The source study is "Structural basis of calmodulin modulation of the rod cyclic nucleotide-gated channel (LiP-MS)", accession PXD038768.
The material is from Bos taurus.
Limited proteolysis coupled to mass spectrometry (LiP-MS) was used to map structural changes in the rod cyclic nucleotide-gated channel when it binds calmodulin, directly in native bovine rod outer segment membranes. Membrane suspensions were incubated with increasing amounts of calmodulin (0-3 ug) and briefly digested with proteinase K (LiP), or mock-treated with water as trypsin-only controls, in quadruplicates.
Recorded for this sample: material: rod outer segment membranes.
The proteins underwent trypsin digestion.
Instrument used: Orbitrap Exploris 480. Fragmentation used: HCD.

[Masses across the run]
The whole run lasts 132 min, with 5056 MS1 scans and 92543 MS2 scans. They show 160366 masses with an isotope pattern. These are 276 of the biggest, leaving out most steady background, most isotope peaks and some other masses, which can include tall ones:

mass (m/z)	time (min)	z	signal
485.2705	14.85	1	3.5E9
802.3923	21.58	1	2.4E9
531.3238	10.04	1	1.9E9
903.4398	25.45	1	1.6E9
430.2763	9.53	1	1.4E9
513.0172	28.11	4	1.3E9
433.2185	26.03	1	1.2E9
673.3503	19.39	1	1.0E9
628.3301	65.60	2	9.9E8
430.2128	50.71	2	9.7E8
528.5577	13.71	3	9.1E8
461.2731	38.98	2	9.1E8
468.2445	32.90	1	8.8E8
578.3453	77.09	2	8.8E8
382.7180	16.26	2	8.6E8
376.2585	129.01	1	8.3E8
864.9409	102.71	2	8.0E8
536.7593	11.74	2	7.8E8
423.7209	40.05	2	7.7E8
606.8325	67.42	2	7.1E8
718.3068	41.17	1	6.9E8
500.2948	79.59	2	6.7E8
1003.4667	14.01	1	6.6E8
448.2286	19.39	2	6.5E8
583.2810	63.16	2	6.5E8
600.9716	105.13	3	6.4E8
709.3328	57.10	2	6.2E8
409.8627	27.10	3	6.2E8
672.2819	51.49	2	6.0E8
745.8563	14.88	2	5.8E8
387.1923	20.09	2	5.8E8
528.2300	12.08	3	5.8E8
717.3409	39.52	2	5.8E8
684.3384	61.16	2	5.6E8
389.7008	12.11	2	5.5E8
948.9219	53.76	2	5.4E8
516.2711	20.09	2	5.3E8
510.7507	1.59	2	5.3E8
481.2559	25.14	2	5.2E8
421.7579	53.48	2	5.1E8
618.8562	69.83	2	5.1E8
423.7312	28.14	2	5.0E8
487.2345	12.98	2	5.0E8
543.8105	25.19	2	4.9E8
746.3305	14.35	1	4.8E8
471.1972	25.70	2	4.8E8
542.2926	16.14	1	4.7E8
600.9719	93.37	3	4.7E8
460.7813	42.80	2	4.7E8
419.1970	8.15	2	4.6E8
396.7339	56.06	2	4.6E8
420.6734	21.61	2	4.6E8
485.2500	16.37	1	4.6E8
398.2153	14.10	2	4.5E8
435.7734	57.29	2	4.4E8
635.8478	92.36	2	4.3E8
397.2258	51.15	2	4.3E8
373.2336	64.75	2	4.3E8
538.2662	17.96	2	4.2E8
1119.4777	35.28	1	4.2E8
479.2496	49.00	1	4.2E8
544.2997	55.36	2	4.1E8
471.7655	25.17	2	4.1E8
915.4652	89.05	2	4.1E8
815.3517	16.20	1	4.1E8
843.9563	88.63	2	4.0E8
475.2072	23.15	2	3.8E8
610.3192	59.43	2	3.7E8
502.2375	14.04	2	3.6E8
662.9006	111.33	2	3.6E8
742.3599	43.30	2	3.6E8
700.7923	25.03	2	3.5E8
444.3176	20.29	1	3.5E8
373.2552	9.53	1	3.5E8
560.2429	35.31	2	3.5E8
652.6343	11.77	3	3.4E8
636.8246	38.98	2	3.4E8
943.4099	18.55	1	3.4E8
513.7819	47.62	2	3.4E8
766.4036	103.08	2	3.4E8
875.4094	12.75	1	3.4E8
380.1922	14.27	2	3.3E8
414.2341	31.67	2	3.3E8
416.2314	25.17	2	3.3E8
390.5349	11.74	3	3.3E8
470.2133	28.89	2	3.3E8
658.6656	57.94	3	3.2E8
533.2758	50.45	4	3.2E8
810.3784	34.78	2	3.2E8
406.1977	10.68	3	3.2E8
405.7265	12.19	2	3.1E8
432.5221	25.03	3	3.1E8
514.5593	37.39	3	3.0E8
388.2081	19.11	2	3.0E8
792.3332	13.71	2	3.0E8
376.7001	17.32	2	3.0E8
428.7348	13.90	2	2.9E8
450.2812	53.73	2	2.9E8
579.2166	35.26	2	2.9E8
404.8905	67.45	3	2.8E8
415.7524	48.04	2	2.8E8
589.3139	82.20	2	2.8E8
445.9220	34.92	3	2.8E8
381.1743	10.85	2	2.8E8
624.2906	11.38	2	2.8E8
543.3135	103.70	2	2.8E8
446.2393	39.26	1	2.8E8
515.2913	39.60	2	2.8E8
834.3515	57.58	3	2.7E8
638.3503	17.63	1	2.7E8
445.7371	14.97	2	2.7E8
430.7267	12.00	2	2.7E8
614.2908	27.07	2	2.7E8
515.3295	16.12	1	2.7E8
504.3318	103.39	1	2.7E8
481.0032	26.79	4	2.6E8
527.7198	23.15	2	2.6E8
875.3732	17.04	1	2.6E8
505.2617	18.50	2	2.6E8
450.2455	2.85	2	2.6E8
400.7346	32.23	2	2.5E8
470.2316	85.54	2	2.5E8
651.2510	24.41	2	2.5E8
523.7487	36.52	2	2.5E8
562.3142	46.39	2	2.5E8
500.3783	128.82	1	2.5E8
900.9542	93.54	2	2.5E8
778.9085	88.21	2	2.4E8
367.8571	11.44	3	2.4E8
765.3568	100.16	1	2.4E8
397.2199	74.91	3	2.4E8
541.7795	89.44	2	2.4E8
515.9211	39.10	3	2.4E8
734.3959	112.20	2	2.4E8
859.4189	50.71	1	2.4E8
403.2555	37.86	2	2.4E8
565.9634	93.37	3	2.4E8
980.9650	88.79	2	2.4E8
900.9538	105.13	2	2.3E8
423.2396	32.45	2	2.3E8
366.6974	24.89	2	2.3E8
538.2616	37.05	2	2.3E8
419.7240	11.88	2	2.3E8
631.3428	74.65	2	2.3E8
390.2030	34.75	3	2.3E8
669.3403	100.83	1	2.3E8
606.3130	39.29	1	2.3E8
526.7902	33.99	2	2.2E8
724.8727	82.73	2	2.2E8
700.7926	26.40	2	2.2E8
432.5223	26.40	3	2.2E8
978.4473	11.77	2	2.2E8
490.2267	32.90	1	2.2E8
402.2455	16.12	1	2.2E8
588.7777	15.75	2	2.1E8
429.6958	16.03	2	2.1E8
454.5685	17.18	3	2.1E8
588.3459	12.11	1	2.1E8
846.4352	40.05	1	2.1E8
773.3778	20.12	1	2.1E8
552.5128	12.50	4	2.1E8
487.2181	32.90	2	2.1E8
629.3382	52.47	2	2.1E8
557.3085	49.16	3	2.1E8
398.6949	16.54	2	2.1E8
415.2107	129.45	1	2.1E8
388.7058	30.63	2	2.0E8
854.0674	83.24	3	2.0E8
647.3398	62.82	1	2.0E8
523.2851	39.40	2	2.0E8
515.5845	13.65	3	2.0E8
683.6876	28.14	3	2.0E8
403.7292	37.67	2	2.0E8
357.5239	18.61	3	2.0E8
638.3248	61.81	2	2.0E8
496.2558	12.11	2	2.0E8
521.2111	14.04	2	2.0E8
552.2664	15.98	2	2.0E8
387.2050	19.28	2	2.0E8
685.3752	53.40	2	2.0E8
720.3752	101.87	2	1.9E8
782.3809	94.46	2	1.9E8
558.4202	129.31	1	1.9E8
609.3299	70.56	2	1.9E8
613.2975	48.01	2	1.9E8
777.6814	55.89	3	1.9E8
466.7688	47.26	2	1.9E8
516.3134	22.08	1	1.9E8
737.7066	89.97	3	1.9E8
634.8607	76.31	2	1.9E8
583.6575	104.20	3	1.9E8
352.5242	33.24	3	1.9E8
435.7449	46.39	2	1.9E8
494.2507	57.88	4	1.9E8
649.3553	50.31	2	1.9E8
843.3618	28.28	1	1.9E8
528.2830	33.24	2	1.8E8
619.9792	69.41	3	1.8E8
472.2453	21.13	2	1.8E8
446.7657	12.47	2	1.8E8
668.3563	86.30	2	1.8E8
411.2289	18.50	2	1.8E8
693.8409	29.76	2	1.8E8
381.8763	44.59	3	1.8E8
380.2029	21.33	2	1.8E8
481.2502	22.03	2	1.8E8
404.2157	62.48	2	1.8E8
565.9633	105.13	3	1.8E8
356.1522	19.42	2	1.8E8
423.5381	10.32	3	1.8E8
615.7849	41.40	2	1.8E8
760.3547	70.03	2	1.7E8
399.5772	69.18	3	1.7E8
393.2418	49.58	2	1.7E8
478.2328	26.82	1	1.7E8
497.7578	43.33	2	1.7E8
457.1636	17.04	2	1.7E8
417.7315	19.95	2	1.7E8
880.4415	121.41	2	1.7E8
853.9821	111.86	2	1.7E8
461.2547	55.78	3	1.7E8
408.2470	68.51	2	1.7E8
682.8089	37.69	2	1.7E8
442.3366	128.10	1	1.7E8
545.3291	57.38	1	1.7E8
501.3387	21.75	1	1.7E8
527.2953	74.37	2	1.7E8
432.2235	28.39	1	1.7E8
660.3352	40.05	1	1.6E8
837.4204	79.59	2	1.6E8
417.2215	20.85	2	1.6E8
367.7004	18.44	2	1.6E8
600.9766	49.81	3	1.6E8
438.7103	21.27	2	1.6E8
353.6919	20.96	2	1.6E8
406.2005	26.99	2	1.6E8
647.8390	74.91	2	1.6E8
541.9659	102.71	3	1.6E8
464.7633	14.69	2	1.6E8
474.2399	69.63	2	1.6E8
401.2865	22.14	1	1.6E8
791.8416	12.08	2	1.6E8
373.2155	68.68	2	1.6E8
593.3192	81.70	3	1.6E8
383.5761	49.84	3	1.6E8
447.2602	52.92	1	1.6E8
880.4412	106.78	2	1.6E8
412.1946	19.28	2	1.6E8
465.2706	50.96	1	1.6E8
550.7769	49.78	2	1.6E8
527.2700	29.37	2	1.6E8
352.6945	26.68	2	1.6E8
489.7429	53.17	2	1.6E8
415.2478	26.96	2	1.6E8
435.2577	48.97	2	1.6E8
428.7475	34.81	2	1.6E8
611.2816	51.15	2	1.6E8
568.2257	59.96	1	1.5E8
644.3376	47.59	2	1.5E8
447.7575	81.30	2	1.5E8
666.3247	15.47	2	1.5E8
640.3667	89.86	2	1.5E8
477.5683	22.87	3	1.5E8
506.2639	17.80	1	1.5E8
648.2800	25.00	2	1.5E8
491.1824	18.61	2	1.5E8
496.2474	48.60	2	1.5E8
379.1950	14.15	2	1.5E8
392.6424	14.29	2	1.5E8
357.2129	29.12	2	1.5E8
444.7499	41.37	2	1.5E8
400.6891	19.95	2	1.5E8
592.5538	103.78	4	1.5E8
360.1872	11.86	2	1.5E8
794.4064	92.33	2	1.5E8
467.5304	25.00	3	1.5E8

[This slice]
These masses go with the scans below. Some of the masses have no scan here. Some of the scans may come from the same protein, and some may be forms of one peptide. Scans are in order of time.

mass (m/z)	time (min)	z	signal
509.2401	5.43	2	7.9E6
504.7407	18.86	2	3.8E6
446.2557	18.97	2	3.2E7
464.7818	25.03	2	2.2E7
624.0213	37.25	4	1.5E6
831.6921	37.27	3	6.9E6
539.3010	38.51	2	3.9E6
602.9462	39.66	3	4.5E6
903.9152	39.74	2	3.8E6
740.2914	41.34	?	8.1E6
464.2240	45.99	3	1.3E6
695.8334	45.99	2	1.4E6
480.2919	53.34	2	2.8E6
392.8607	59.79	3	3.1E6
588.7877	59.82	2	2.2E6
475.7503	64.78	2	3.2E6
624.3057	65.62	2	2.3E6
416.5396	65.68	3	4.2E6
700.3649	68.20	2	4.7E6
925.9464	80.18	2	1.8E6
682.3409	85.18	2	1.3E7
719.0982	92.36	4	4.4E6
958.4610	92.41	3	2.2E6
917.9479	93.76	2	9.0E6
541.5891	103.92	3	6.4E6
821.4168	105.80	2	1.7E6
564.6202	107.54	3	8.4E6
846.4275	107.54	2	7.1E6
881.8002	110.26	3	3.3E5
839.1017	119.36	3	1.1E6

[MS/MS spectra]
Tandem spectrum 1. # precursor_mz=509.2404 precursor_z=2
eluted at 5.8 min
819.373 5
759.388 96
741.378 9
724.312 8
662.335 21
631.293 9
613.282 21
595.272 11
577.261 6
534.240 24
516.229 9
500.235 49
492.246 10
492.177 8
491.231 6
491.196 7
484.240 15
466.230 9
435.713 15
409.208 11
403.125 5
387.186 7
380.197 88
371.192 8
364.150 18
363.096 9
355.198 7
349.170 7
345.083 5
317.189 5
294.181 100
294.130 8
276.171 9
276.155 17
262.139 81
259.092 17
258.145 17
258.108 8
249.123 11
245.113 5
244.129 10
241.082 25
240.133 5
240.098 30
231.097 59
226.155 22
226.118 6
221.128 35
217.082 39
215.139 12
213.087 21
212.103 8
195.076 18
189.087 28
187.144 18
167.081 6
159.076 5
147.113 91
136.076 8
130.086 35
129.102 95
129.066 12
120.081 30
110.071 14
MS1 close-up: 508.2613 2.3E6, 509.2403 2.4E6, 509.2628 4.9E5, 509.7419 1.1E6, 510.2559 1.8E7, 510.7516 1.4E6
Assigned peaks:
* 147.113 = y1 +K
* 276.155 = y2 +E
* 534.240 = y4 +EE
* 662.335 = y5 +K
* 759.388 = y6 +P
* 380.197 = y6^2+
* 259.092 = b2 +EE
* 484.240 = b4 +PK
* 613.282 = b5 +E
* 129.102 = y1-H2O
* 130.086 = y1-NH3
* 258.145 = y2-H2O
* 387.186 = y3-H2O
* 516.229 = y4-H2O
* 741.378 = y6-H2O
* 371.192 = y6-H2O^2+
* 435.713 = y7-H2O^2+
* 241.082 = b2-H2O
* 466.230 = b4-H2O
* 595.272 = b5-H2O
* 724.312 = b6-H2O
* 231.097 = a2
* 500.235 = p-H2O^2+
* 226.155 = internal-PK
* 355.198 = internal-EPK
Peptide: EEPKEEEK (98%)

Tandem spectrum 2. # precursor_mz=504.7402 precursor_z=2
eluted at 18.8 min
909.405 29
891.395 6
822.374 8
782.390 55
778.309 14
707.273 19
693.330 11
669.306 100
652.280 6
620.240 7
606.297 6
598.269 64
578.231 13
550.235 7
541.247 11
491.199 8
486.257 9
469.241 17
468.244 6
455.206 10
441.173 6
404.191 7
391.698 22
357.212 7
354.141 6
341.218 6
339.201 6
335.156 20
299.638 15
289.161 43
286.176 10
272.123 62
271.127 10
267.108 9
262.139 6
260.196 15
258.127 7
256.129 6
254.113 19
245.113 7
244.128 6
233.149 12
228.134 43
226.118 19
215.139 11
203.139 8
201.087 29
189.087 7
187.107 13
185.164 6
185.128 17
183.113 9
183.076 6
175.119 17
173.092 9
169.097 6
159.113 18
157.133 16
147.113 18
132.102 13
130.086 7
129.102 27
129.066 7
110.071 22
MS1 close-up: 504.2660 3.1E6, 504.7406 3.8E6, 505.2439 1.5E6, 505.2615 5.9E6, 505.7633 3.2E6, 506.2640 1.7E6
Assigned peaks:
* 132.102 = y1 +L
* 203.139 = y2 +A
* 469.241 = y4 +HE
* 606.297 = y5 +H
* 693.330 = y6 +S
* 822.374 = y7 +E
* 909.405 = y8 +S
* 455.206 = y8^2+
* 187.107 = b2 +VS
* 185.128 = y2-H2O
* 226.118 = y4-H2O^2+
* 891.395 = y8-H2O
* 169.097 = b2-H2O
* 159.113 = a2
* 110.071 = imm(H)
Peptide: VSESHHEAL (99%)

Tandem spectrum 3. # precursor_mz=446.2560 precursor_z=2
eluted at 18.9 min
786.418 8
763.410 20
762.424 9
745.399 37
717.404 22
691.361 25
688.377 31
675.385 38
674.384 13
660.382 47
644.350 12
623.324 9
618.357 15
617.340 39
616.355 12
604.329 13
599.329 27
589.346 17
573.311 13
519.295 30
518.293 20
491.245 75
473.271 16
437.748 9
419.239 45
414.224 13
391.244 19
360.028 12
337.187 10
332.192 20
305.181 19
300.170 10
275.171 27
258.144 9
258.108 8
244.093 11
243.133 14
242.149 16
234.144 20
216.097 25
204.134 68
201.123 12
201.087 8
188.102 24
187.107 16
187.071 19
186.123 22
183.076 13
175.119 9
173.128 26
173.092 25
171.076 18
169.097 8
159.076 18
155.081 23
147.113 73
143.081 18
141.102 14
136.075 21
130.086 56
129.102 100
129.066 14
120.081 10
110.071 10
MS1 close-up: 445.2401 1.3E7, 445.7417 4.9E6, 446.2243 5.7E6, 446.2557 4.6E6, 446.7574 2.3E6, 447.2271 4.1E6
Assigned peaks:
* 147.113 = y1 +K
* 204.134 = y2 +G
* 275.171 = y3 +A
* 473.271 = y5 +PT
* 419.239 = b3 +RYV
* 617.340 = b5 +PT
* 688.377 = b6 +A
* 745.399 = b7 +G
* 129.102 = y1-H2O
* 130.086 = y1-NH3
* 186.123 = y2-H2O
* 187.107 = y2-NH3
* 258.144 = y3-NH3
* 599.329 = b5-H2O
* 300.170 = b5-H2O^2+
* 391.244 = a3
* 589.346 = a5
* 660.382 = a6
* 717.404 = a7
* 136.075 = imm(Y)
Peptide: RYVPTAGK (95%)

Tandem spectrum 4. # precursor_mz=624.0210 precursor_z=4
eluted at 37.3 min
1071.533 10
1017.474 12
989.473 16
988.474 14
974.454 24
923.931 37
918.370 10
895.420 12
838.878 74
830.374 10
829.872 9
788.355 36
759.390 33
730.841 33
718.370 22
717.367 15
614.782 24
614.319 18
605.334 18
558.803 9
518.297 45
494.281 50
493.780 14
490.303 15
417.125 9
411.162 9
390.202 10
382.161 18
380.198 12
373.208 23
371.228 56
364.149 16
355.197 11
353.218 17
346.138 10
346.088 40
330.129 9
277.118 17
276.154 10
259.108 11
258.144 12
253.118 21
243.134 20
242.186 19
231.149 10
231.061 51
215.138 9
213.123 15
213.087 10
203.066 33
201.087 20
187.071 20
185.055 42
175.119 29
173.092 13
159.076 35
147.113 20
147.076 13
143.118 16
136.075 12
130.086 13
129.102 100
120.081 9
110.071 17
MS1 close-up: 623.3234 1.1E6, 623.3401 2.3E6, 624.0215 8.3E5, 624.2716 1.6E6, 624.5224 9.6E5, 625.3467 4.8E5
Relative to scan 1, this peptide measures about 1475.59 Da heavier. The peaks in common include scan 1's y1, y2, y6 and y6^2+.
Assigned peaks:
* 147.113 = y1 +K
* 276.154 = y2 +E
* 759.390 = y6
* 380.198 = y6^2+
* 1017.474 = y8 +EE
* 730.841 = y12^2+
* 788.355 = y13^2+ +D
* 838.878 = y14^2+ +T
* 895.420 = y15^2+ +L
* 923.931 = y16^2+ +G
* 974.454 = y17^2+ +T
* 231.061 = b2 +DD
* 346.088 = b3 +D
* 417.125 = b4 +A
* 918.370 = b9
* 129.102 = y1-H2O
* 130.086 = y1-NH3
* 258.144 = y2-H2O
* 259.108 = y4-NH3^2+
* 829.872 = y14-H2O^2+
* 203.066 = a2
* 355.197 = internal-EPK
* 373.208 = internal-TGLT
* 830.374 = y14-H2O^2+ iso1
Peptide: DDDAETGLTDGEEKEEPKEEEK (99%)

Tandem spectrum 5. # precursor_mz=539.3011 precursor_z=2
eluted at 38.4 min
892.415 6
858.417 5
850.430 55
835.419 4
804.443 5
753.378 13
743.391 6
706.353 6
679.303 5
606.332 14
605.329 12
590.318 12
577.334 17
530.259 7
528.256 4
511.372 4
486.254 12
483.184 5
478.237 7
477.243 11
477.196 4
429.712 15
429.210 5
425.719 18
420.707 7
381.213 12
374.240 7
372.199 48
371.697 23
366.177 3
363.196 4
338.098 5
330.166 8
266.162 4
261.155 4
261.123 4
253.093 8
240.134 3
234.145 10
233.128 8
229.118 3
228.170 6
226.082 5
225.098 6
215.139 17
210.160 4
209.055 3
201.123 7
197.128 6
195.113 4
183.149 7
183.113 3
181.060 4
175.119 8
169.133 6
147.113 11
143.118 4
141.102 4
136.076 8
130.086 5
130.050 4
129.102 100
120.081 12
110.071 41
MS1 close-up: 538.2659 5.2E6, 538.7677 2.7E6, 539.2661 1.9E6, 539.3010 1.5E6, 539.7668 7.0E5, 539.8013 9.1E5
Assigned peaks:
* 147.113 = y1 +K
* 261.155 = y3 +GG
* 374.240 = y4 +L
* 590.318 = y6 +SE
* 753.378 = y7 +Y
* 850.430 = y8 +P
* 425.719 = y8^2+
* 228.170 = b2 +KV
* 129.102 = y1-H2O
* 130.086 = y1-NH3
* 486.254 = y5-NH3
* 210.160 = b2-H2O
* 330.166 = internal-SEL
* 477.196 = internal-PYSE
* 136.076 = imm(Y)
Peptide: KVPYSELGGK (99%)

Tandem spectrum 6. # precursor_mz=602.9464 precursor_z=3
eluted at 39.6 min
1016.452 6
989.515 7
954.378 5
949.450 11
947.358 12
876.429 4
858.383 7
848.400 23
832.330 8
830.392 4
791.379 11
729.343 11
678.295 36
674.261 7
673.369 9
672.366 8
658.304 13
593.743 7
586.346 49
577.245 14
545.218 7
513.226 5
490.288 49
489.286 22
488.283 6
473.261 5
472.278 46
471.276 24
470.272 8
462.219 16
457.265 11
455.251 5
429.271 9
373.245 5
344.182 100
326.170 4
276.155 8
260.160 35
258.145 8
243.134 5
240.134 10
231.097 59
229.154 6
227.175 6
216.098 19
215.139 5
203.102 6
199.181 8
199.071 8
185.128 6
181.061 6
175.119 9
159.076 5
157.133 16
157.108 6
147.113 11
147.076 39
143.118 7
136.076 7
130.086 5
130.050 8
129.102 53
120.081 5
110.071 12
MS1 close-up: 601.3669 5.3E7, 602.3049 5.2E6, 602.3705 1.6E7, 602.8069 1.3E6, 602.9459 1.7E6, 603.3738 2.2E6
Assigned peaks:
* 147.113 = y1 +K
* 276.155 = y2 +E
* 203.102 = y3^2+ +E
* 462.219 = y4 +G
* 577.245 = y5 +D
* 678.295 = y6 +T
* 791.379 = y7 +L
* 848.400 = y8 +G
* 949.450 = y9 +T
* 185.128 = b2 +AL
* 658.304 = b6
* 729.343 = b7 +A
* 858.383 = b8 +E
* 1016.452 = b10 +TG
* 129.102 = y1-H2O
* 130.086 = y1-NH3
* 258.145 = y2-H2O
* 830.392 = y8-H2O
* 157.133 = a2
Peptide: ALKDDDAETGLTDGEEK (99%)

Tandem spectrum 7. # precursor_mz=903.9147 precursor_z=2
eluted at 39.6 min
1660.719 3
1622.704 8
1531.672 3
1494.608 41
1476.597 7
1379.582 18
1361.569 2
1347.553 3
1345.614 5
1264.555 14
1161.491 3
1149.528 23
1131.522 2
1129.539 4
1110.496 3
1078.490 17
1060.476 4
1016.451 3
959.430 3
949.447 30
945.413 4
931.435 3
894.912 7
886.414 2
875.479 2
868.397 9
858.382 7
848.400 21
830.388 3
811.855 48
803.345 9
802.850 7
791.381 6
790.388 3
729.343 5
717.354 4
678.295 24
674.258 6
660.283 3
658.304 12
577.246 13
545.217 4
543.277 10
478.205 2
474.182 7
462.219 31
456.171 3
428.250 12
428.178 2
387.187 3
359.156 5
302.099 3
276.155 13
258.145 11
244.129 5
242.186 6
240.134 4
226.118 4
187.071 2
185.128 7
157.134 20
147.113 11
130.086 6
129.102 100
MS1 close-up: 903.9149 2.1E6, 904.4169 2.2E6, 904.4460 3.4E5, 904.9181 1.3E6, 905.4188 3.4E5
The same neutral mass as scan 6, in a different charge state and at about the same time. Recurring here: scan 6's y1, y2, y4, y5, y6, y7, y8 and y9.
Assigned peaks:
* 147.113 = y1 +K
* 276.155 = y2 +E
* 462.219 = y4 +GE
* 577.246 = y5 +D
* 678.295 = y6 +T
* 791.381 = y7 +L
* 848.400 = y8 +G
* 949.447 = y9 +T
* 1078.490 = y10 +E
* 1149.528 = y11 +A
* 1264.555 = y12 +D
* 1379.582 = y13 +D
* 1494.608 = y14 +D
* 1622.704 = y15 +K
* 811.855 = y15^2+
* 868.397 = y16^2+ +L
* 185.128 = b2 +AL
* 428.250 = b4 +KD
* 543.277 = b5 +D
* 658.304 = b6 +D
* 729.343 = b7 +A
* 858.382 = b8 +E
* 959.430 = b9 +T
* 1016.451 = b10 +G
* 1129.539 = b11 +L
* 1345.614 = b13 +TD
* 1531.672 = b15 +GE
* 1660.719 = b16 +E
* 129.102 = y1-H2O
* 130.086 = y1-NH3
* 258.145 = y2-H2O
* 387.187 = y3-H2O
* 660.283 = y6-H2O
* 830.388 = y8-H2O
* 931.435 = y9-H2O
* 1060.476 = y10-H2O
* 1131.522 = y11-H2O
* 1361.569 = y13-H2O
* 1476.597 = y14-H2O
* 802.850 = y15-H2O^2+
* 803.345 = y15-NH3^2+
* 157.134 = a2
* 894.912 = p-H2O^2+
* 187.071 = internal-DA
* 242.186 = internal-LK
* 244.129 = internal-KD
* 302.099 = internal-DDA
* 359.156 = internal-KDD
* 474.182 = internal-KDDD
Peptide: ALKDDDAETGLTDGEEK (99%)

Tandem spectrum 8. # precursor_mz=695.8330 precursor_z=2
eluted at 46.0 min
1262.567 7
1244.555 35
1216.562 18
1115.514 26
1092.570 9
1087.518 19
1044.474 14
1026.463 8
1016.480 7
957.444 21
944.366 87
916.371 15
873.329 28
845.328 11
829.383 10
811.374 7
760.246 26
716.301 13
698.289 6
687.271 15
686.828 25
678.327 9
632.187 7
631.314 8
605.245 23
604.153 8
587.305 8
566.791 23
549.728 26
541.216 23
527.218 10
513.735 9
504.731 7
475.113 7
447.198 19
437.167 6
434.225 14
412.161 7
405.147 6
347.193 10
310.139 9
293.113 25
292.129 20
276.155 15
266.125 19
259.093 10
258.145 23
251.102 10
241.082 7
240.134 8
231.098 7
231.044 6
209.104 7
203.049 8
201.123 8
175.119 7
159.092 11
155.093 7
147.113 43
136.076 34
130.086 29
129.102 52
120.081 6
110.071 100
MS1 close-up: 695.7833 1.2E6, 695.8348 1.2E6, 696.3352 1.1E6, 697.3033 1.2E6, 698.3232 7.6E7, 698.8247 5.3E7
Assigned peaks:
* 147.113 = y1 +K
* 276.155 = y2 +E
* 347.193 = y3 +A
* 434.225 = y4 +S
* 566.791 = y9^2+
* 631.314 = y10^2+ +E
* 259.093 = b2 +EE
* 716.301 = b5 +WRD
* 829.383 = b6 +L
* 957.444 = b7 +Q
* 1044.474 = b8 +S
* 1115.514 = b9 +A
* 1244.555 = b10 +E
* 129.102 = y1-H2O
* 130.086 = y1-NH3
* 258.145 = y2-H2O
* 241.082 = b2-H2O
* 698.289 = b5-H2O
* 811.374 = b6-H2O
* 1026.463 = b8-H2O
* 513.735 = b8-H2O^2+
* 231.098 = a2
* 1016.480 = a8
* 1087.518 = a9
* 1216.562 = a10
* 686.828 = p-H2O^2+
* 159.092 = imm(W)
Peptide: EEWRDLQSAEK (99%)

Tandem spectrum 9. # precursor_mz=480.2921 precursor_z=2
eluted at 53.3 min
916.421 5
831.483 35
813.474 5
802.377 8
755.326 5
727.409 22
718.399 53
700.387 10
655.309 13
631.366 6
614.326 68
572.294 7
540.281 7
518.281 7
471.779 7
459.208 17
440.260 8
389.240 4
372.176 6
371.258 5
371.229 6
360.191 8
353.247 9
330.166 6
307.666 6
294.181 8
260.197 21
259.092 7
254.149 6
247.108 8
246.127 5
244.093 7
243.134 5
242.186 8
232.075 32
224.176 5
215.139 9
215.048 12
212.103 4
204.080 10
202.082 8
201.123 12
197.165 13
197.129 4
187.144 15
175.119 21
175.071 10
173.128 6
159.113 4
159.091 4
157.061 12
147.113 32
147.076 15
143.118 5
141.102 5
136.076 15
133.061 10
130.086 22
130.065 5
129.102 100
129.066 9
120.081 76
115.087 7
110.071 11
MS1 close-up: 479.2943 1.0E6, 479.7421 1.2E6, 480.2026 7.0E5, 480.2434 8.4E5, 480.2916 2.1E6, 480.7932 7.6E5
Assigned peaks:
* 147.113 = y1 +K
* 260.197 = y2 +I
* 389.240 = y3 +E
* 518.281 = y4 +E
* 631.366 = y5 +L
* 718.399 = y6 +S
* 831.483 = y7 +L
* 242.186 = b2 +KL
* 700.387 = b6
* 813.474 = b7 +I
* 129.102 = y1-H2O
* 130.086 = y1-NH3
* 371.229 = y3-H2O
* 224.176 = b2-H2O
* 471.779 = p-NH3^2+
* 330.166 = internal-SLE
* 372.176 = internal-LEE
* 459.208 = internal-SLEE
Peptide: KLSLEEIK (99%)

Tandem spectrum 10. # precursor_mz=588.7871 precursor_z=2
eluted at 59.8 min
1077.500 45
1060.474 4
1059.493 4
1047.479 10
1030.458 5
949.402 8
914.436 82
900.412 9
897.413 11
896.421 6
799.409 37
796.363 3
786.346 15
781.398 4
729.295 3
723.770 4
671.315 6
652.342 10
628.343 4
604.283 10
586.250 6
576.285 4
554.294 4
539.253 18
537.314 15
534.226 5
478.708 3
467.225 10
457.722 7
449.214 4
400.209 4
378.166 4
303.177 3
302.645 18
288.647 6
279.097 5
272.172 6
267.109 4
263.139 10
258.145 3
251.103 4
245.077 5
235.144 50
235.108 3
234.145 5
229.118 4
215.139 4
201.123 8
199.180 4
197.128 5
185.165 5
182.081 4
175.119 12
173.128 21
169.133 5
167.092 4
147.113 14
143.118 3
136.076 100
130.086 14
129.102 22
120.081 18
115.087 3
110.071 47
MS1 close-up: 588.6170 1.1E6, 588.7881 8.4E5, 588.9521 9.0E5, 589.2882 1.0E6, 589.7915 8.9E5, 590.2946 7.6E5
Assigned peaks:
* 147.113 = y1 +K
* 234.145 = y2 +S
* 537.314 = y4 +RF
* 652.342 = y5 +D
* 799.409 = y6 +F
* 400.209 = y6^2+
* 914.436 = y7 +D
* 457.722 = y7^2+
* 1077.500 = y8 +Y
* 539.253 = y8^2+
* 263.139 = b2 +VY
* 378.166 = b3 +D
* 796.363 = b6 +FDR
* 1030.458 = b8 +FS
* 129.102 = y1-H2O
* 130.086 = y1-NH3
* 781.398 = y6-H2O
* 896.421 = y7-H2O
* 897.413 = y7-NH3
* 449.214 = y7-NH3^2+
* 1059.493 = y8-H2O
* 1060.474 = y8-NH3
* 235.144 = a2
* 235.108 = internal-FS
* 251.103 = internal-YD-CO
* 279.097 = internal-YD
* 534.226 = internal-DFDR
* 120.081 = imm(F)
* 136.076 = imm(Y)
Peptide: VYDFDRFSK (99%)

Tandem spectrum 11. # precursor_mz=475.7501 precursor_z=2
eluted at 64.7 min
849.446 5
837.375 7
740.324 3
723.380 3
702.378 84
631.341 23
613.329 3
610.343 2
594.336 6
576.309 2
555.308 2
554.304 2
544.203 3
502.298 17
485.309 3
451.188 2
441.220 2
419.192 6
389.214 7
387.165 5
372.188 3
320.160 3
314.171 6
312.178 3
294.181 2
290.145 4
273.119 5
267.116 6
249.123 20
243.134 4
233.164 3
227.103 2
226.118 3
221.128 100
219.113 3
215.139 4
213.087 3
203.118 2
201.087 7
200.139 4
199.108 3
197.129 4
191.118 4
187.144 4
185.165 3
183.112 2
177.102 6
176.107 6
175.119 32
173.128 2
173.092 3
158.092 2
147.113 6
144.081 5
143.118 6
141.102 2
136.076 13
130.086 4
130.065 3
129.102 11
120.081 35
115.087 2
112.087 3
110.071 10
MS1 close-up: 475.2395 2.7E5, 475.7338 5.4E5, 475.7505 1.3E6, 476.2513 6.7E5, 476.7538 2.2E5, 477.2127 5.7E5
Assigned peaks:
* 175.119 = y1 +R
* 290.145 = y2 +D
* 389.214 = y3 +V
* 502.298 = y4 +L
* 631.341 = y5 +E
* 702.378 = y6 +A
* 849.446 = y7 +F
* 249.123 = b2 +TF
* 320.160 = b3 +A
* 158.092 = y1-NH3
* 273.119 = y2-NH3
* 372.188 = y3-NH3
* 613.329 = y5-H2O
* 221.128 = a2
* 173.092 = internal-AE-CO
* 191.118 = internal-FA-CO
* 201.087 = internal-AE
* 215.139 = internal-EL-CO
* 219.113 = internal-FA
* 243.134 = internal-EL
* 314.171 = internal-AEL
* 112.087 = imm(R-NH3)
* 120.081 = imm(F)
Peptide: TFAELVDR (99%)

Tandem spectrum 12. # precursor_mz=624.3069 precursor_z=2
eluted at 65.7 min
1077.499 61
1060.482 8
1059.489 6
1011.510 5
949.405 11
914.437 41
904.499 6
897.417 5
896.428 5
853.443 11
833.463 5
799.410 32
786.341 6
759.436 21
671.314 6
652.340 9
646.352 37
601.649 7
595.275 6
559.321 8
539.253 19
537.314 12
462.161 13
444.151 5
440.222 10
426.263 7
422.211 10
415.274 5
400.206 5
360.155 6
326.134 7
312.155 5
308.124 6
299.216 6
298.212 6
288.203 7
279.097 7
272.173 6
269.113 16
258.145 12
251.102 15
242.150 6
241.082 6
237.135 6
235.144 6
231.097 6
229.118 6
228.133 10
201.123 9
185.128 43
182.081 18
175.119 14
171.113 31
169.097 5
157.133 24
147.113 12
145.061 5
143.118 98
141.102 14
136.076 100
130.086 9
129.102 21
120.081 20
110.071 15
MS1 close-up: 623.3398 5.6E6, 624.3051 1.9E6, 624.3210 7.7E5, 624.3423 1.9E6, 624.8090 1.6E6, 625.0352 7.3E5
Compared with scan 10, the neutral mass is about 71.04 Da heavier. Shared peaks include that scan's y1, y4, y5, y6, y6^2+, y7, y8 and y8^2+.
Assigned peaks:
* 147.113 = y1 +K
* 537.314 = y4 +RFS
* 652.340 = y5 +D
* 799.410 = y6 +F
* 400.206 = y6^2+
* 914.437 = y7 +D
* 1077.499 = y8 +Y
* 539.253 = y8^2+
* 171.113 = b2 +AV
* 129.102 = y1-H2O
* 130.086 = y1-NH3
* 896.428 = y7-H2O
* 897.417 = y7-NH3
* 1059.489 = y8-H2O
* 1060.482 = y8-NH3
* 143.118 = a2
* 251.102 = internal-YD-CO
* 279.097 = internal-YD
* 120.081 = imm(F)
* 136.076 = imm(Y)
Peptide: AVYDFDRFSK (99%)

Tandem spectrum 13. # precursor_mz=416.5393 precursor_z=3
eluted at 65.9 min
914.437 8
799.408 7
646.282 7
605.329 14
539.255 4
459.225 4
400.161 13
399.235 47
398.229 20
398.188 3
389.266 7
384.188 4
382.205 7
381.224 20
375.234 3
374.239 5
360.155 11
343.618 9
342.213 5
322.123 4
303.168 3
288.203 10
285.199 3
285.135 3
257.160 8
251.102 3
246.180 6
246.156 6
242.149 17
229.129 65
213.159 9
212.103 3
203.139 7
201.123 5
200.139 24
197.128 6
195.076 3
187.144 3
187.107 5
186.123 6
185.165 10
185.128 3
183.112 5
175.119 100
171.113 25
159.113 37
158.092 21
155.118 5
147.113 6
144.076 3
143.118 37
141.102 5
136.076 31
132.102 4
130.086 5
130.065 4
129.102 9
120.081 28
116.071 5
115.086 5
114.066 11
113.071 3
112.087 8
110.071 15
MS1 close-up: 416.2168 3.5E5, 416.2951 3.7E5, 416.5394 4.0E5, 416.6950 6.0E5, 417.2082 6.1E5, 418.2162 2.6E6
The same neutral mass as scan 12, in a different charge state and at about the same time. Shared peaks include that scan's b2, y1, y6, y7 and y8^2+.
Assigned peaks:
* 147.113 = y1 +K
* 799.408 = y6
* 914.437 = y7 +D
* 539.255 = y8^2+ +Y
* 171.113 = b2 +AV
* 129.102 = y1-H2O
* 130.086 = y1-NH3
* 143.118 = a2
* 112.087 = imm(R-NH3)
* 120.081 = imm(F)
* 136.076 = imm(Y)
Peptide: AVYDFDRFSK (60%)

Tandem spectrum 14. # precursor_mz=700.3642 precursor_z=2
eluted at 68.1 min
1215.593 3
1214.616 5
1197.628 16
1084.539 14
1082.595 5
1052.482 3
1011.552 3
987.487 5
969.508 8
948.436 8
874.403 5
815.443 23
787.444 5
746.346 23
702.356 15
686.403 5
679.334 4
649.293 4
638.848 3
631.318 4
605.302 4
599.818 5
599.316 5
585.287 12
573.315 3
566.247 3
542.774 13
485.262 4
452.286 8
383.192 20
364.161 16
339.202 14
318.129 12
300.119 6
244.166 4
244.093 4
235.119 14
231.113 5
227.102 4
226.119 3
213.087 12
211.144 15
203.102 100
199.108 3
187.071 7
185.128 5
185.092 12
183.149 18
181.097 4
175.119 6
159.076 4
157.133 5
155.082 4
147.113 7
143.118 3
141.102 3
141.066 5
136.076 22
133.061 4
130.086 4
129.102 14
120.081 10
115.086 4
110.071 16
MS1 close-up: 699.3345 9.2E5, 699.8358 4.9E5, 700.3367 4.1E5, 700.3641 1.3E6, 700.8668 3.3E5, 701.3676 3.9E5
Assigned peaks:
* 203.102 = y2 +PS
* 318.129 = y3 +D
* 585.287 = y6 +PGL
* 948.436 = y9 +PHE
* 211.144 = b2 +IP
* 452.286 = b4 +LQ
* 686.403 = b6 +PH
* 815.443 = b7 +E
* 969.508 = b9 +PG
* 485.262 = b9^2+
* 1082.595 = b10 +L
* 1197.628 = b11 +D
* 599.316 = b11^2+
* 185.092 = y2-H2O
* 300.119 = y3-H2O
* 183.149 = a2
* 787.444 = a7
* 155.082 = internal-PG
* 199.108 = internal-EP-CO
* 213.087 = internal-DP
* 226.119 = internal-QP
* 227.102 = internal-EP
* 235.119 = internal-PH
* 339.202 = internal-PLQ
* 364.161 = internal-PHE
* 383.192 = internal-PGLD
* 573.315 = internal-PLQPH
* 631.318 = internal-PHEPGL
* 702.356 = internal-PLQPHE
* 110.071 = imm(H)
* 599.818 = b11^2+ iso1
Peptide: IPLQPHEPGLDPS (98%)

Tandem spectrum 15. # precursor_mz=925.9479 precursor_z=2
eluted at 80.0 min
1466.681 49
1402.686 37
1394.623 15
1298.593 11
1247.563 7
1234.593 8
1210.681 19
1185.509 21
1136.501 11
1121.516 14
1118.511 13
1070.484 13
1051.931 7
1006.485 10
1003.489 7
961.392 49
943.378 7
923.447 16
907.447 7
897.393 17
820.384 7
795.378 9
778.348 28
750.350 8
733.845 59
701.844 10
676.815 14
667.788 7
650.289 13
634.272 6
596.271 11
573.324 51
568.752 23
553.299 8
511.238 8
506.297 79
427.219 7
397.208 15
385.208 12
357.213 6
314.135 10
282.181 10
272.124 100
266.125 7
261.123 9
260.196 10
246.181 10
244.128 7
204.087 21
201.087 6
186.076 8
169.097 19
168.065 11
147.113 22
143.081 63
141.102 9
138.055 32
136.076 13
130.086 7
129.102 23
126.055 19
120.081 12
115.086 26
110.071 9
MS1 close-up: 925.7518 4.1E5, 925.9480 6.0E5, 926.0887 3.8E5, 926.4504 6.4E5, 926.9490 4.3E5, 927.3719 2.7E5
Assigned peaks:
* 147.113 = y1 +K
* 246.181 = y2 +V
* 506.297 = y4 +PY
* 923.447 = y9
* 1070.484 = y10 +M(+15.99)
* 1185.509 = y11 +D
* 1298.593 = y12 +L
* 1466.681 = y14 +PA
* 733.845 = y14^2+
* 143.081 = b2 +AA
* 272.124 = b3 +E
* 385.208 = b4 +L
* 553.299 = b6 +PA
* 129.102 = y1-H2O
* 130.086 = y1-NH3
* 1006.485 = y10-CH4SO
* 1121.516 = y11-CH4SO
* 1234.593 = y12-CH4SO
* 1402.686 = y14-CH4SO
* 701.844 = y14-CH4SO^2+
* 115.086 = a2
* 244.128 = a3
* 357.213 = a4
* 141.102 = internal-PA-CO
* 169.097 = internal-PA
* 201.087 = internal-AE
* 261.123 = internal-PY
* 282.181 = internal-LPA
* 397.208 = internal-PALD
* 136.076 = imm(Y)
Peptide: AAELPALDM(+15.99)GGTSDPYVK (99%)

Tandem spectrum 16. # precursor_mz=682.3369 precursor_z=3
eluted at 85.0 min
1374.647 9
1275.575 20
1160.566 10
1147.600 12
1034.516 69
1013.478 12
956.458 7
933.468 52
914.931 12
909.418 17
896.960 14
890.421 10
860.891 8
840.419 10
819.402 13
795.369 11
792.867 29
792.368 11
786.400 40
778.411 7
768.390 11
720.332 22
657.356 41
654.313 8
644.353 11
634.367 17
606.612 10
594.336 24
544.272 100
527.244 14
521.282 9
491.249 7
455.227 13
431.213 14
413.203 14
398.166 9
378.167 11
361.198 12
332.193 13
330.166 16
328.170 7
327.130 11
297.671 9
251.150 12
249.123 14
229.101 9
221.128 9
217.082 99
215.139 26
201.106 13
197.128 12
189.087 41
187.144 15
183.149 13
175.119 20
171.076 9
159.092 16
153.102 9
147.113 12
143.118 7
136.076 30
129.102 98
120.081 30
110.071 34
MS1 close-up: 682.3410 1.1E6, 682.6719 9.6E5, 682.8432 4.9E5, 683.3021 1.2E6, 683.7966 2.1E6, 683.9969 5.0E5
Assigned peaks:
* 175.119 = y1 +R
* 361.198 = y2 +W
* 720.332 = y5 +TEE
* 819.402 = y6 +V
* 956.458 = y7 +H
* 1013.478 = y8 +G
* 1275.575 = y10 +DF
* 1374.647 = y11 +V
* 795.369 = y13^2+ +NT
* 860.891 = y14^2+ +M
* 909.418 = y15^2+ +P
* 606.612 = y15^3+
* 110.071 = imm(H)
* 120.081 = imm(F)
* 159.092 = imm(W)
Peptide: KVPMNTVDFGHVTEEWR (99%)

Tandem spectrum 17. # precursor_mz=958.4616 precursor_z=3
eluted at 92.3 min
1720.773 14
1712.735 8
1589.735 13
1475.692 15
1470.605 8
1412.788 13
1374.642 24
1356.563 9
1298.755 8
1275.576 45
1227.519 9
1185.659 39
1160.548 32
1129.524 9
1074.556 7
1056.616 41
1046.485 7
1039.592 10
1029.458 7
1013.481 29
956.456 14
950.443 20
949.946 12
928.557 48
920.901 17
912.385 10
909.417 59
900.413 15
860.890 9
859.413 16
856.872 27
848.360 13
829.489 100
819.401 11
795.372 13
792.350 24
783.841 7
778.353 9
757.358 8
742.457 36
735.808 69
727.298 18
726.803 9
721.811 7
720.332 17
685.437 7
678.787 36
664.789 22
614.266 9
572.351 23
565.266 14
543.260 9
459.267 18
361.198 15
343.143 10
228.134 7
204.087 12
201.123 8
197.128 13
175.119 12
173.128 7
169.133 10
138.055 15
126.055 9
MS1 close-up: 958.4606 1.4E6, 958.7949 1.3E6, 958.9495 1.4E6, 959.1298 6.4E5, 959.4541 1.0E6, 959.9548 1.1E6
Assigned peaks:
* 175.119 = y1 +R
* 361.198 = y2 +W
* 720.332 = y5 +TEE
* 819.401 = y6 +V
* 956.456 = y7 +H
* 1013.481 = y8 +G
* 1160.548 = y9 +F
* 1275.576 = y10 +D
* 1374.642 = y11 +V
* 1475.692 = y12 +T
* 1589.735 = y13 +N
* 795.372 = y13^2+
* 1720.773 = y14 +M
* 860.890 = y14^2+
* 909.417 = y15^2+ +P
* 900.413 = y15-H2O^2+
* 950.443 = b17-NH3^2+
* 343.143 = internal-PMN
* 543.260 = internal-PMNTV
Peptide: H(+15.99)DIIGEFKVPMNTVDFGHVTEEWR as its M+1 isotope (85%) or HDIIGEFKVPM(+15.99)NTVDFGHVTEEWR as its M+1 isotope (10%)
These differ only in where the modification sits.

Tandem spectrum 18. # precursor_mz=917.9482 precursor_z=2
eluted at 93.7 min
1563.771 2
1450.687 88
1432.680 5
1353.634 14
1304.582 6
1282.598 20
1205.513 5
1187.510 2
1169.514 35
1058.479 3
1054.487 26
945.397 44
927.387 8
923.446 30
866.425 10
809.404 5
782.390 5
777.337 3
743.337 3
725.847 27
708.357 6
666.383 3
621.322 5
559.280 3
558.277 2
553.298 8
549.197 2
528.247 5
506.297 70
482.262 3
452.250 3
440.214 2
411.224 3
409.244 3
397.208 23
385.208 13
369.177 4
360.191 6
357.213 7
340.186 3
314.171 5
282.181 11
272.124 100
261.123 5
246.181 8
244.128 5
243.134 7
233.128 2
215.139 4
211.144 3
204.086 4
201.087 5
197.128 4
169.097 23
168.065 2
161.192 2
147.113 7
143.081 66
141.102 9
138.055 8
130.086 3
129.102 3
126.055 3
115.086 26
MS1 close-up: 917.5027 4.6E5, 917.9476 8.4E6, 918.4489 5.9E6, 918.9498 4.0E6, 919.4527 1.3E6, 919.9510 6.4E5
Against scan 15, the neutral mass is about 16.00 Da lighter. The peaks in common include scan 15's b2, b3, b4, b6, y1, y2, y4 and y9. Moved by the same mass, divided by the ion's charge: that scan's y10 to 1054.487, y11 to 1169.514, y12 to 1282.598, y14 to 1450.687, y14^2+ to 725.847.
Assigned peaks:
* 147.113 = y1 +K
* 246.181 = y2 +V
* 409.244 = y3 +Y
* 506.297 = y4 +P
* 621.322 = y5 +D
* 708.357 = y6 +S
* 809.404 = y7 +T
* 866.425 = y8 +G
* 923.446 = y9 +G
* 1054.487 = y10 +M
* 1169.514 = y11 +D
* 1282.598 = y12 +L
* 1353.634 = y13 +A
* 1450.687 = y14 +P
* 725.847 = y14^2+
* 1563.771 = y15 +L
* 782.390 = y15^2+
* 143.081 = b2 +AA
* 272.124 = b3 +E
* 385.208 = b4 +L
* 482.262 = b5 +P
* 553.298 = b6 +A
* 666.383 = b7 +L
* 129.102 = y1-H2O
* 130.086 = y1-NH3
* 1432.680 = y14-H2O
* 115.086 = a2
* 244.128 = a3
* 357.213 = a4
* 141.102 = internal-PA-CO
* 169.097 = internal-PA
* 201.087 = internal-AE
* 211.144 = internal-LP
* 215.139 = internal-EL-CO
* 233.128 = internal-PY-CO
* 243.134 = internal-EL
* 261.123 = internal-PY
* 282.181 = internal-LPA
* 314.171 = internal-AEL
* 340.186 = internal-ELP
* 360.191 = internal-PYV
* 397.208 = internal-PALD
* 411.224 = internal-AELP
* 528.247 = internal-PALDM
Peptide: AAELPALDMGGTSDPYVK (99%)

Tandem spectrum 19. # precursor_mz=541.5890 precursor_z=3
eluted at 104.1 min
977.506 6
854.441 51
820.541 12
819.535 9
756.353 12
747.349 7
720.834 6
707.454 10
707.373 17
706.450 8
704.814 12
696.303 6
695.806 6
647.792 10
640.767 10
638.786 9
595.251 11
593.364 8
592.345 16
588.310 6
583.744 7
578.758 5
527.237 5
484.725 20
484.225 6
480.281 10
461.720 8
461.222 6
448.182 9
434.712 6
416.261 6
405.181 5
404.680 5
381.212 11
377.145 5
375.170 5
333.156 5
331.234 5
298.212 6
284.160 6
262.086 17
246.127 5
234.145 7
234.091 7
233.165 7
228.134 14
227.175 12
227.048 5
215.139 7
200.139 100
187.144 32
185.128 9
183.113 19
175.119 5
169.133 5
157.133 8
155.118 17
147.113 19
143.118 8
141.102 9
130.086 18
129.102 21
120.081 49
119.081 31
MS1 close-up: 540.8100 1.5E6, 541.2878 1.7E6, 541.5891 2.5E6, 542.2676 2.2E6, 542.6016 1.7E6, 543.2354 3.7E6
Assigned peaks:
* 147.113 = y1 +K
* 647.792 = y10^2+
* 704.814 = y11^2+ +N
* 215.139 = b2 +TL
* 129.102 = y1-H2O
* 130.086 = y1-NH3
* 638.786 = y10-H2O^2+
* 695.806 = y11-H2O^2+
* 696.303 = y11-NH3^2+
* 187.144 = a2
* 120.081 = imm(F)
Peptide: TLNPVFNEQFTFK + a calcium ion in place of two protons (+37.947 Da) (site open) (40%)

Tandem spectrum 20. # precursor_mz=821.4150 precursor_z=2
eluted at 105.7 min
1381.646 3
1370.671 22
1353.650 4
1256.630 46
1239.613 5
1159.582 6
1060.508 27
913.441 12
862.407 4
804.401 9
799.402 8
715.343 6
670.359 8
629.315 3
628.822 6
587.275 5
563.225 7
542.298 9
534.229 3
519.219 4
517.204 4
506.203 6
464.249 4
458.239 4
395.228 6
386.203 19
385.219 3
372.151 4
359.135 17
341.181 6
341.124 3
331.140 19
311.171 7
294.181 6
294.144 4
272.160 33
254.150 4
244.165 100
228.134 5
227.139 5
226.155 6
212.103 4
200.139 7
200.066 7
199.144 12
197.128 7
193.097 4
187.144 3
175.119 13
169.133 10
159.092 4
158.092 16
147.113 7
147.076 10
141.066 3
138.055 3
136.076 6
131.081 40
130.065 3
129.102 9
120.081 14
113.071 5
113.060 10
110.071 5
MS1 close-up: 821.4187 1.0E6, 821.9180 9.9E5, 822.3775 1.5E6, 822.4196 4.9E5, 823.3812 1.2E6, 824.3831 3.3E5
Assigned peaks:
* 147.113 = y1 +K
* 294.181 = y2 +F
* 395.228 = y3 +T
* 542.298 = y4 +F
* 670.359 = y5 +Q
* 799.402 = y6 +E
* 913.441 = y7 +N
* 1060.508 = y8 +F
* 1159.582 = y9 +V
* 1256.630 = y10 +P
* 628.822 = y10^2+
* 1370.671 = y11 +N
* 272.160 = b2 +(+57.02)-TL
* 386.203 = b3 +N
* 129.102 = y1-H2O
* 1239.613 = y10-NH3
* 1353.650 = y11-NH3
* 254.150 = b2-H2O
* 131.081 = a1
* 244.165 = a2
* 169.133 = internal-PV-CO
* 197.128 = internal-PV
* 200.139 = internal-LN-CO
* 212.103 = internal-NP
* 228.134 = internal-LN
* 311.171 = internal-NPV
* 372.151 = internal-NEQ
* 458.239 = internal-NPVF
* 519.219 = internal-FNEQ
* 715.343 = internal-PVFNEQ
* 120.081 = imm(F)
Peptide: (+57.02)-TLNPVFNEQFTFK (65%)

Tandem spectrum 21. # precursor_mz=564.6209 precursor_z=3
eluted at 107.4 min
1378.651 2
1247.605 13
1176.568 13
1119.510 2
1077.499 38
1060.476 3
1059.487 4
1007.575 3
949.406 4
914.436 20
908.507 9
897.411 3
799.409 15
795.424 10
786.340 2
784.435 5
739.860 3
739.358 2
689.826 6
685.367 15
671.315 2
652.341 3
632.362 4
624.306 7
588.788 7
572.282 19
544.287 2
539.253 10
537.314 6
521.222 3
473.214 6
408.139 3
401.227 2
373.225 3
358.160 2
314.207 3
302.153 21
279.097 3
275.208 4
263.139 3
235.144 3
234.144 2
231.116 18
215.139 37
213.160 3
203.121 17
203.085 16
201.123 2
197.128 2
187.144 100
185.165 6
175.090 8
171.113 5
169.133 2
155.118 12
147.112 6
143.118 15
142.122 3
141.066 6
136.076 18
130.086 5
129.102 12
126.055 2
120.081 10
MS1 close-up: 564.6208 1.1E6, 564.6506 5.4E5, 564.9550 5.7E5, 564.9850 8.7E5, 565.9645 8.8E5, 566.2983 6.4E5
Relative to scan 12, this peptide measures about 444.24 Da heavier. Shared peaks include that scan's y1, y4, y5, y6, y7, y8 and y8^2+.
Assigned peaks:
* 147.112 = y1 +K
* 234.144 = y2 +S
* 537.314 = y4 +RF
* 652.341 = y5 +D
* 799.409 = y6 +F
* 914.436 = y7 +D
* 1077.499 = y8 +Y
* 539.253 = y8^2+
* 1176.568 = y9 +V
* 588.788 = y9^2+
* 1247.605 = y10 +A
* 624.306 = y10^2+
* 1378.651 = y11 +M
* 689.826 = y11^2+
* 739.358 = y12^2+ +V
* 215.139 = b2 +TL
* 314.207 = b3 +V
* 129.102 = y1-H2O
* 130.086 = y1-NH3
* 897.411 = y7-NH3
* 1059.487 = y8-H2O
* 1060.476 = y8-NH3
* 197.128 = b2-H2O
* 187.144 = a2
* 143.118 = internal-AV-CO
* 171.113 = internal-AV
* 175.090 = internal-MA-CO
* 185.165 = internal-LV-CO
* 203.085 = internal-MA
* 203.121 = internal-VM-CO
* 213.160 = internal-LV
* 231.116 = internal-VM
* 235.144 = internal-VY-CO
* 263.139 = internal-VY
* 279.097 = internal-YD
* 302.153 = internal-VMA
* 120.081 = imm(F)
* 136.076 = imm(Y)
* 739.860 = y12^2+ iso1
Peptide: TLVMAVYDFDRFSK (99%)

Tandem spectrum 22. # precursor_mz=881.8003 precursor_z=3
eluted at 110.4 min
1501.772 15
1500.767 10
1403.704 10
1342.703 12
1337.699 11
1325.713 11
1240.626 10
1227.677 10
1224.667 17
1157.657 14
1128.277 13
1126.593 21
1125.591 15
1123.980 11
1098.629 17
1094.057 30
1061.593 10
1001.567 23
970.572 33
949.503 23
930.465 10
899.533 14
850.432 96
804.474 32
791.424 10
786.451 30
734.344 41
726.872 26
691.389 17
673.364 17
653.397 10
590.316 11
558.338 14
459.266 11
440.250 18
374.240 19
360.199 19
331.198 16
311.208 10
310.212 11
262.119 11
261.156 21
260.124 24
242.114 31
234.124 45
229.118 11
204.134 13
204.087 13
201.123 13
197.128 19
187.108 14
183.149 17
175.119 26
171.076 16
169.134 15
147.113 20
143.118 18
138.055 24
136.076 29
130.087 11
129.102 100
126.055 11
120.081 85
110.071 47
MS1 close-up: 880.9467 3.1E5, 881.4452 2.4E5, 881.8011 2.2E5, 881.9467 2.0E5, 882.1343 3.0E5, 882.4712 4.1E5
Relative to scan 5, the neutral mass is about 1565.79 Da heavier. Recurring here: that scan's y1, y3, y4, y6 and y8.
Assigned peaks:
* 147.113 = y1 +K
* 204.134 = y2 +G
* 261.156 = y3 +G
* 374.240 = y4 +L
* 590.316 = y6 +SE
* 850.432 = y8 +PY
* 949.503 = y9 +V
* 1224.667 = y11 +FK
* 1325.713 = y12 +T
* 1094.057 = y19^2+
* 653.397 = b6
* 129.102 = y1-H2O
* 130.087 = y1-NH3
* 187.108 = y2-NH3
* 440.250 = b4-NH3
* 1240.626 = b22-NH3^2+
* 120.081 = imm(F)
* 136.076 = imm(Y)
Peptide: KTLNPVFNEQFTFKVPYSELGGK (99%)

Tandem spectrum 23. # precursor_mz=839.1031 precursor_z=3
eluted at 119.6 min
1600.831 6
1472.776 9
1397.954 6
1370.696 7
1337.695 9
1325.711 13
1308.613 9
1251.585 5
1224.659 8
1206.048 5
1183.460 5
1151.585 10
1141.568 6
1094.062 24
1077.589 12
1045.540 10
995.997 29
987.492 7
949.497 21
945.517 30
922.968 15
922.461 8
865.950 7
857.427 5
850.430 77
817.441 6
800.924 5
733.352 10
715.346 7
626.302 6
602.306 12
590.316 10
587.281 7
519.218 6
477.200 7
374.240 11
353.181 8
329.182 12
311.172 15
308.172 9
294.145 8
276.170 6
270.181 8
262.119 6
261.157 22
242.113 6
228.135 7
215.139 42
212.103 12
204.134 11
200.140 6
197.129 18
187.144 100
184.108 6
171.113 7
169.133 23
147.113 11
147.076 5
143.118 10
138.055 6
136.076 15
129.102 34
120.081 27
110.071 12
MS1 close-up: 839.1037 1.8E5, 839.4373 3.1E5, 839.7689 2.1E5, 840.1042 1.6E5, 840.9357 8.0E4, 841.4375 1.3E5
Relative to scan 22, this peptide measures about 128.09 Da lighter. The peaks in common include scan 22's y3, y4, y6, y8, y9, y11, y12 and y19^2+.
Assigned peaks:
* 147.113 = y1 +K
* 204.134 = y2 +G
* 261.157 = y3 +G
* 374.240 = y4 +L
* 590.316 = y6 +SE
* 850.430 = y8 +PY
* 949.497 = y9 +V
* 1077.589 = y10 +K
* 1224.659 = y11 +F
* 1325.711 = y12 +T
* 1472.776 = y13 +F
* 1600.831 = y14 +Q
* 800.924 = y14^2+
* 922.461 = y16^2+ +NE
* 995.997 = y17^2+ +F
* 1045.540 = y18^2+ +V
* 1094.062 = y19^2+ +P
* 215.139 = b2 +TL
* 329.182 = b3 +N
* 129.102 = y1-H2O
* 987.492 = y17-NH3^2+
* 197.129 = b2-H2O
* 311.172 = b3-H2O
* 187.144 = a2
* 143.118 = internal-LG-CO
* 171.113 = internal-LG
* 184.108 = internal-NP-CO
* 200.140 = internal-LN-CO
* 212.103 = internal-NP
* 228.135 = internal-LN
* 262.119 = internal-FN
* 276.170 = internal-FK
* 477.200 = internal-PYSE
* 519.218 = internal-FNEQ
* 587.281 = internal-PVFNE
* 715.346 = internal-PVFNEQ
* 120.081 = imm(F)
* 136.076 = imm(Y)
* 922.968 = y16^2+ iso1
Peptide: TLNPVFNEQFTFKVPYSELGGK (99%)

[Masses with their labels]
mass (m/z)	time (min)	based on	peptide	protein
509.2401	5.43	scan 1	EEPKEEEK	SYT1 (or a close relative)
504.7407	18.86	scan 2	VSESHHEAL	SYT1
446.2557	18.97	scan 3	RYVPTAGK	SYT1
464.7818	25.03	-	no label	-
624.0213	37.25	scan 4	DDDAETGLTDGEEKEEPKEEEK	SYT1
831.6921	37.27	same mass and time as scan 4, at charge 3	DDDAETGLTDGEEKEEPKEEEK	SYT1
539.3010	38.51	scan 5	KVPYSELGGK	SYT1
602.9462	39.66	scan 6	ALKDDDAETGLTDGEEK	SYT1
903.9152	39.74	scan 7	ALKDDDAETGLTDGEEK	SYT1
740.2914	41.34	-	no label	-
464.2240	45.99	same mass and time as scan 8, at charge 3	EEWRDLQSAEK	SYT1
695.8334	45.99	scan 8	EEWRDLQSAEK	SYT1
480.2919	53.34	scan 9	KLSLEEIK	SLC22A8
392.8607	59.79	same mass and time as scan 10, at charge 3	VYDFDRFSK	SYT1
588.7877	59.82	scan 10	VYDFDRFSK	SYT1
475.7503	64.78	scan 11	TFAELVDR	SLC22A8
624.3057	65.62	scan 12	AVYDFDRFSK	SYT1
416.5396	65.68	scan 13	AVYDFDRFSK (uncertain)	SYT1, if the peptide is right
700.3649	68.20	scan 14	IPLQPHEPGLDPS	SLC22A8
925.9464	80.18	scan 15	AAELPALDM(+15.99)GGTSDPYVK	SYT1
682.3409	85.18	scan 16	KVPMNTVDFGHVTEEWR	SYT1
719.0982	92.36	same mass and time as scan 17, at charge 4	H(+15.99)DIIGEFKVPMNTVDFGHVTEEWR as its M+1 isotope (site uncertain)	SYT1
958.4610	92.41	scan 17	H(+15.99)DIIGEFKVPMNTVDFGHVTEEWR as its M+1 isotope (site uncertain)	SYT1
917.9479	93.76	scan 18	AAELPALDMGGTSDPYVK	SYT1
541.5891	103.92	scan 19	TLNPVFNEQFTFK + a calcium ion in place of two protons (+37.947 Da) (site open) (only a guess)	SYT1, if the peptide is right
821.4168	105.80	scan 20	(+57.02)-TLNPVFNEQFTFK (uncertain)	SYT1, if the peptide is right
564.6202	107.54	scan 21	TLVMAVYDFDRFSK	SYT1
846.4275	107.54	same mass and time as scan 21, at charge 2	TLVMAVYDFDRFSK	SYT1
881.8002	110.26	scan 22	KTLNPVFNEQFTFKVPYSELGGK	SYT1
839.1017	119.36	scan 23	TLNPVFNEQFTFKVPYSELGGK	SYT1

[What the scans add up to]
- Scans 1, 2, 3, 4, 5, 6, 7, 8, 10, 12, 15, 16, 17, 18, 21, 22 and 23: 15 peptides of Synaptotagmin-1 (SYT1, P48018). These scans cover residues 2-10, 118-142, 166-183, 201-268 and 282-289 of its 422 residues. 1 of the peptides could also come from a close relative. Scans 13, 19 and 20 may belong here too.
- Scans 9, 11 and 14: 3 peptides of Solute carrier family 22 member 8 (SLC22A8, F1MII8). These scans cover residues 2-9, 292-299 and 531-543 of its 543 residues.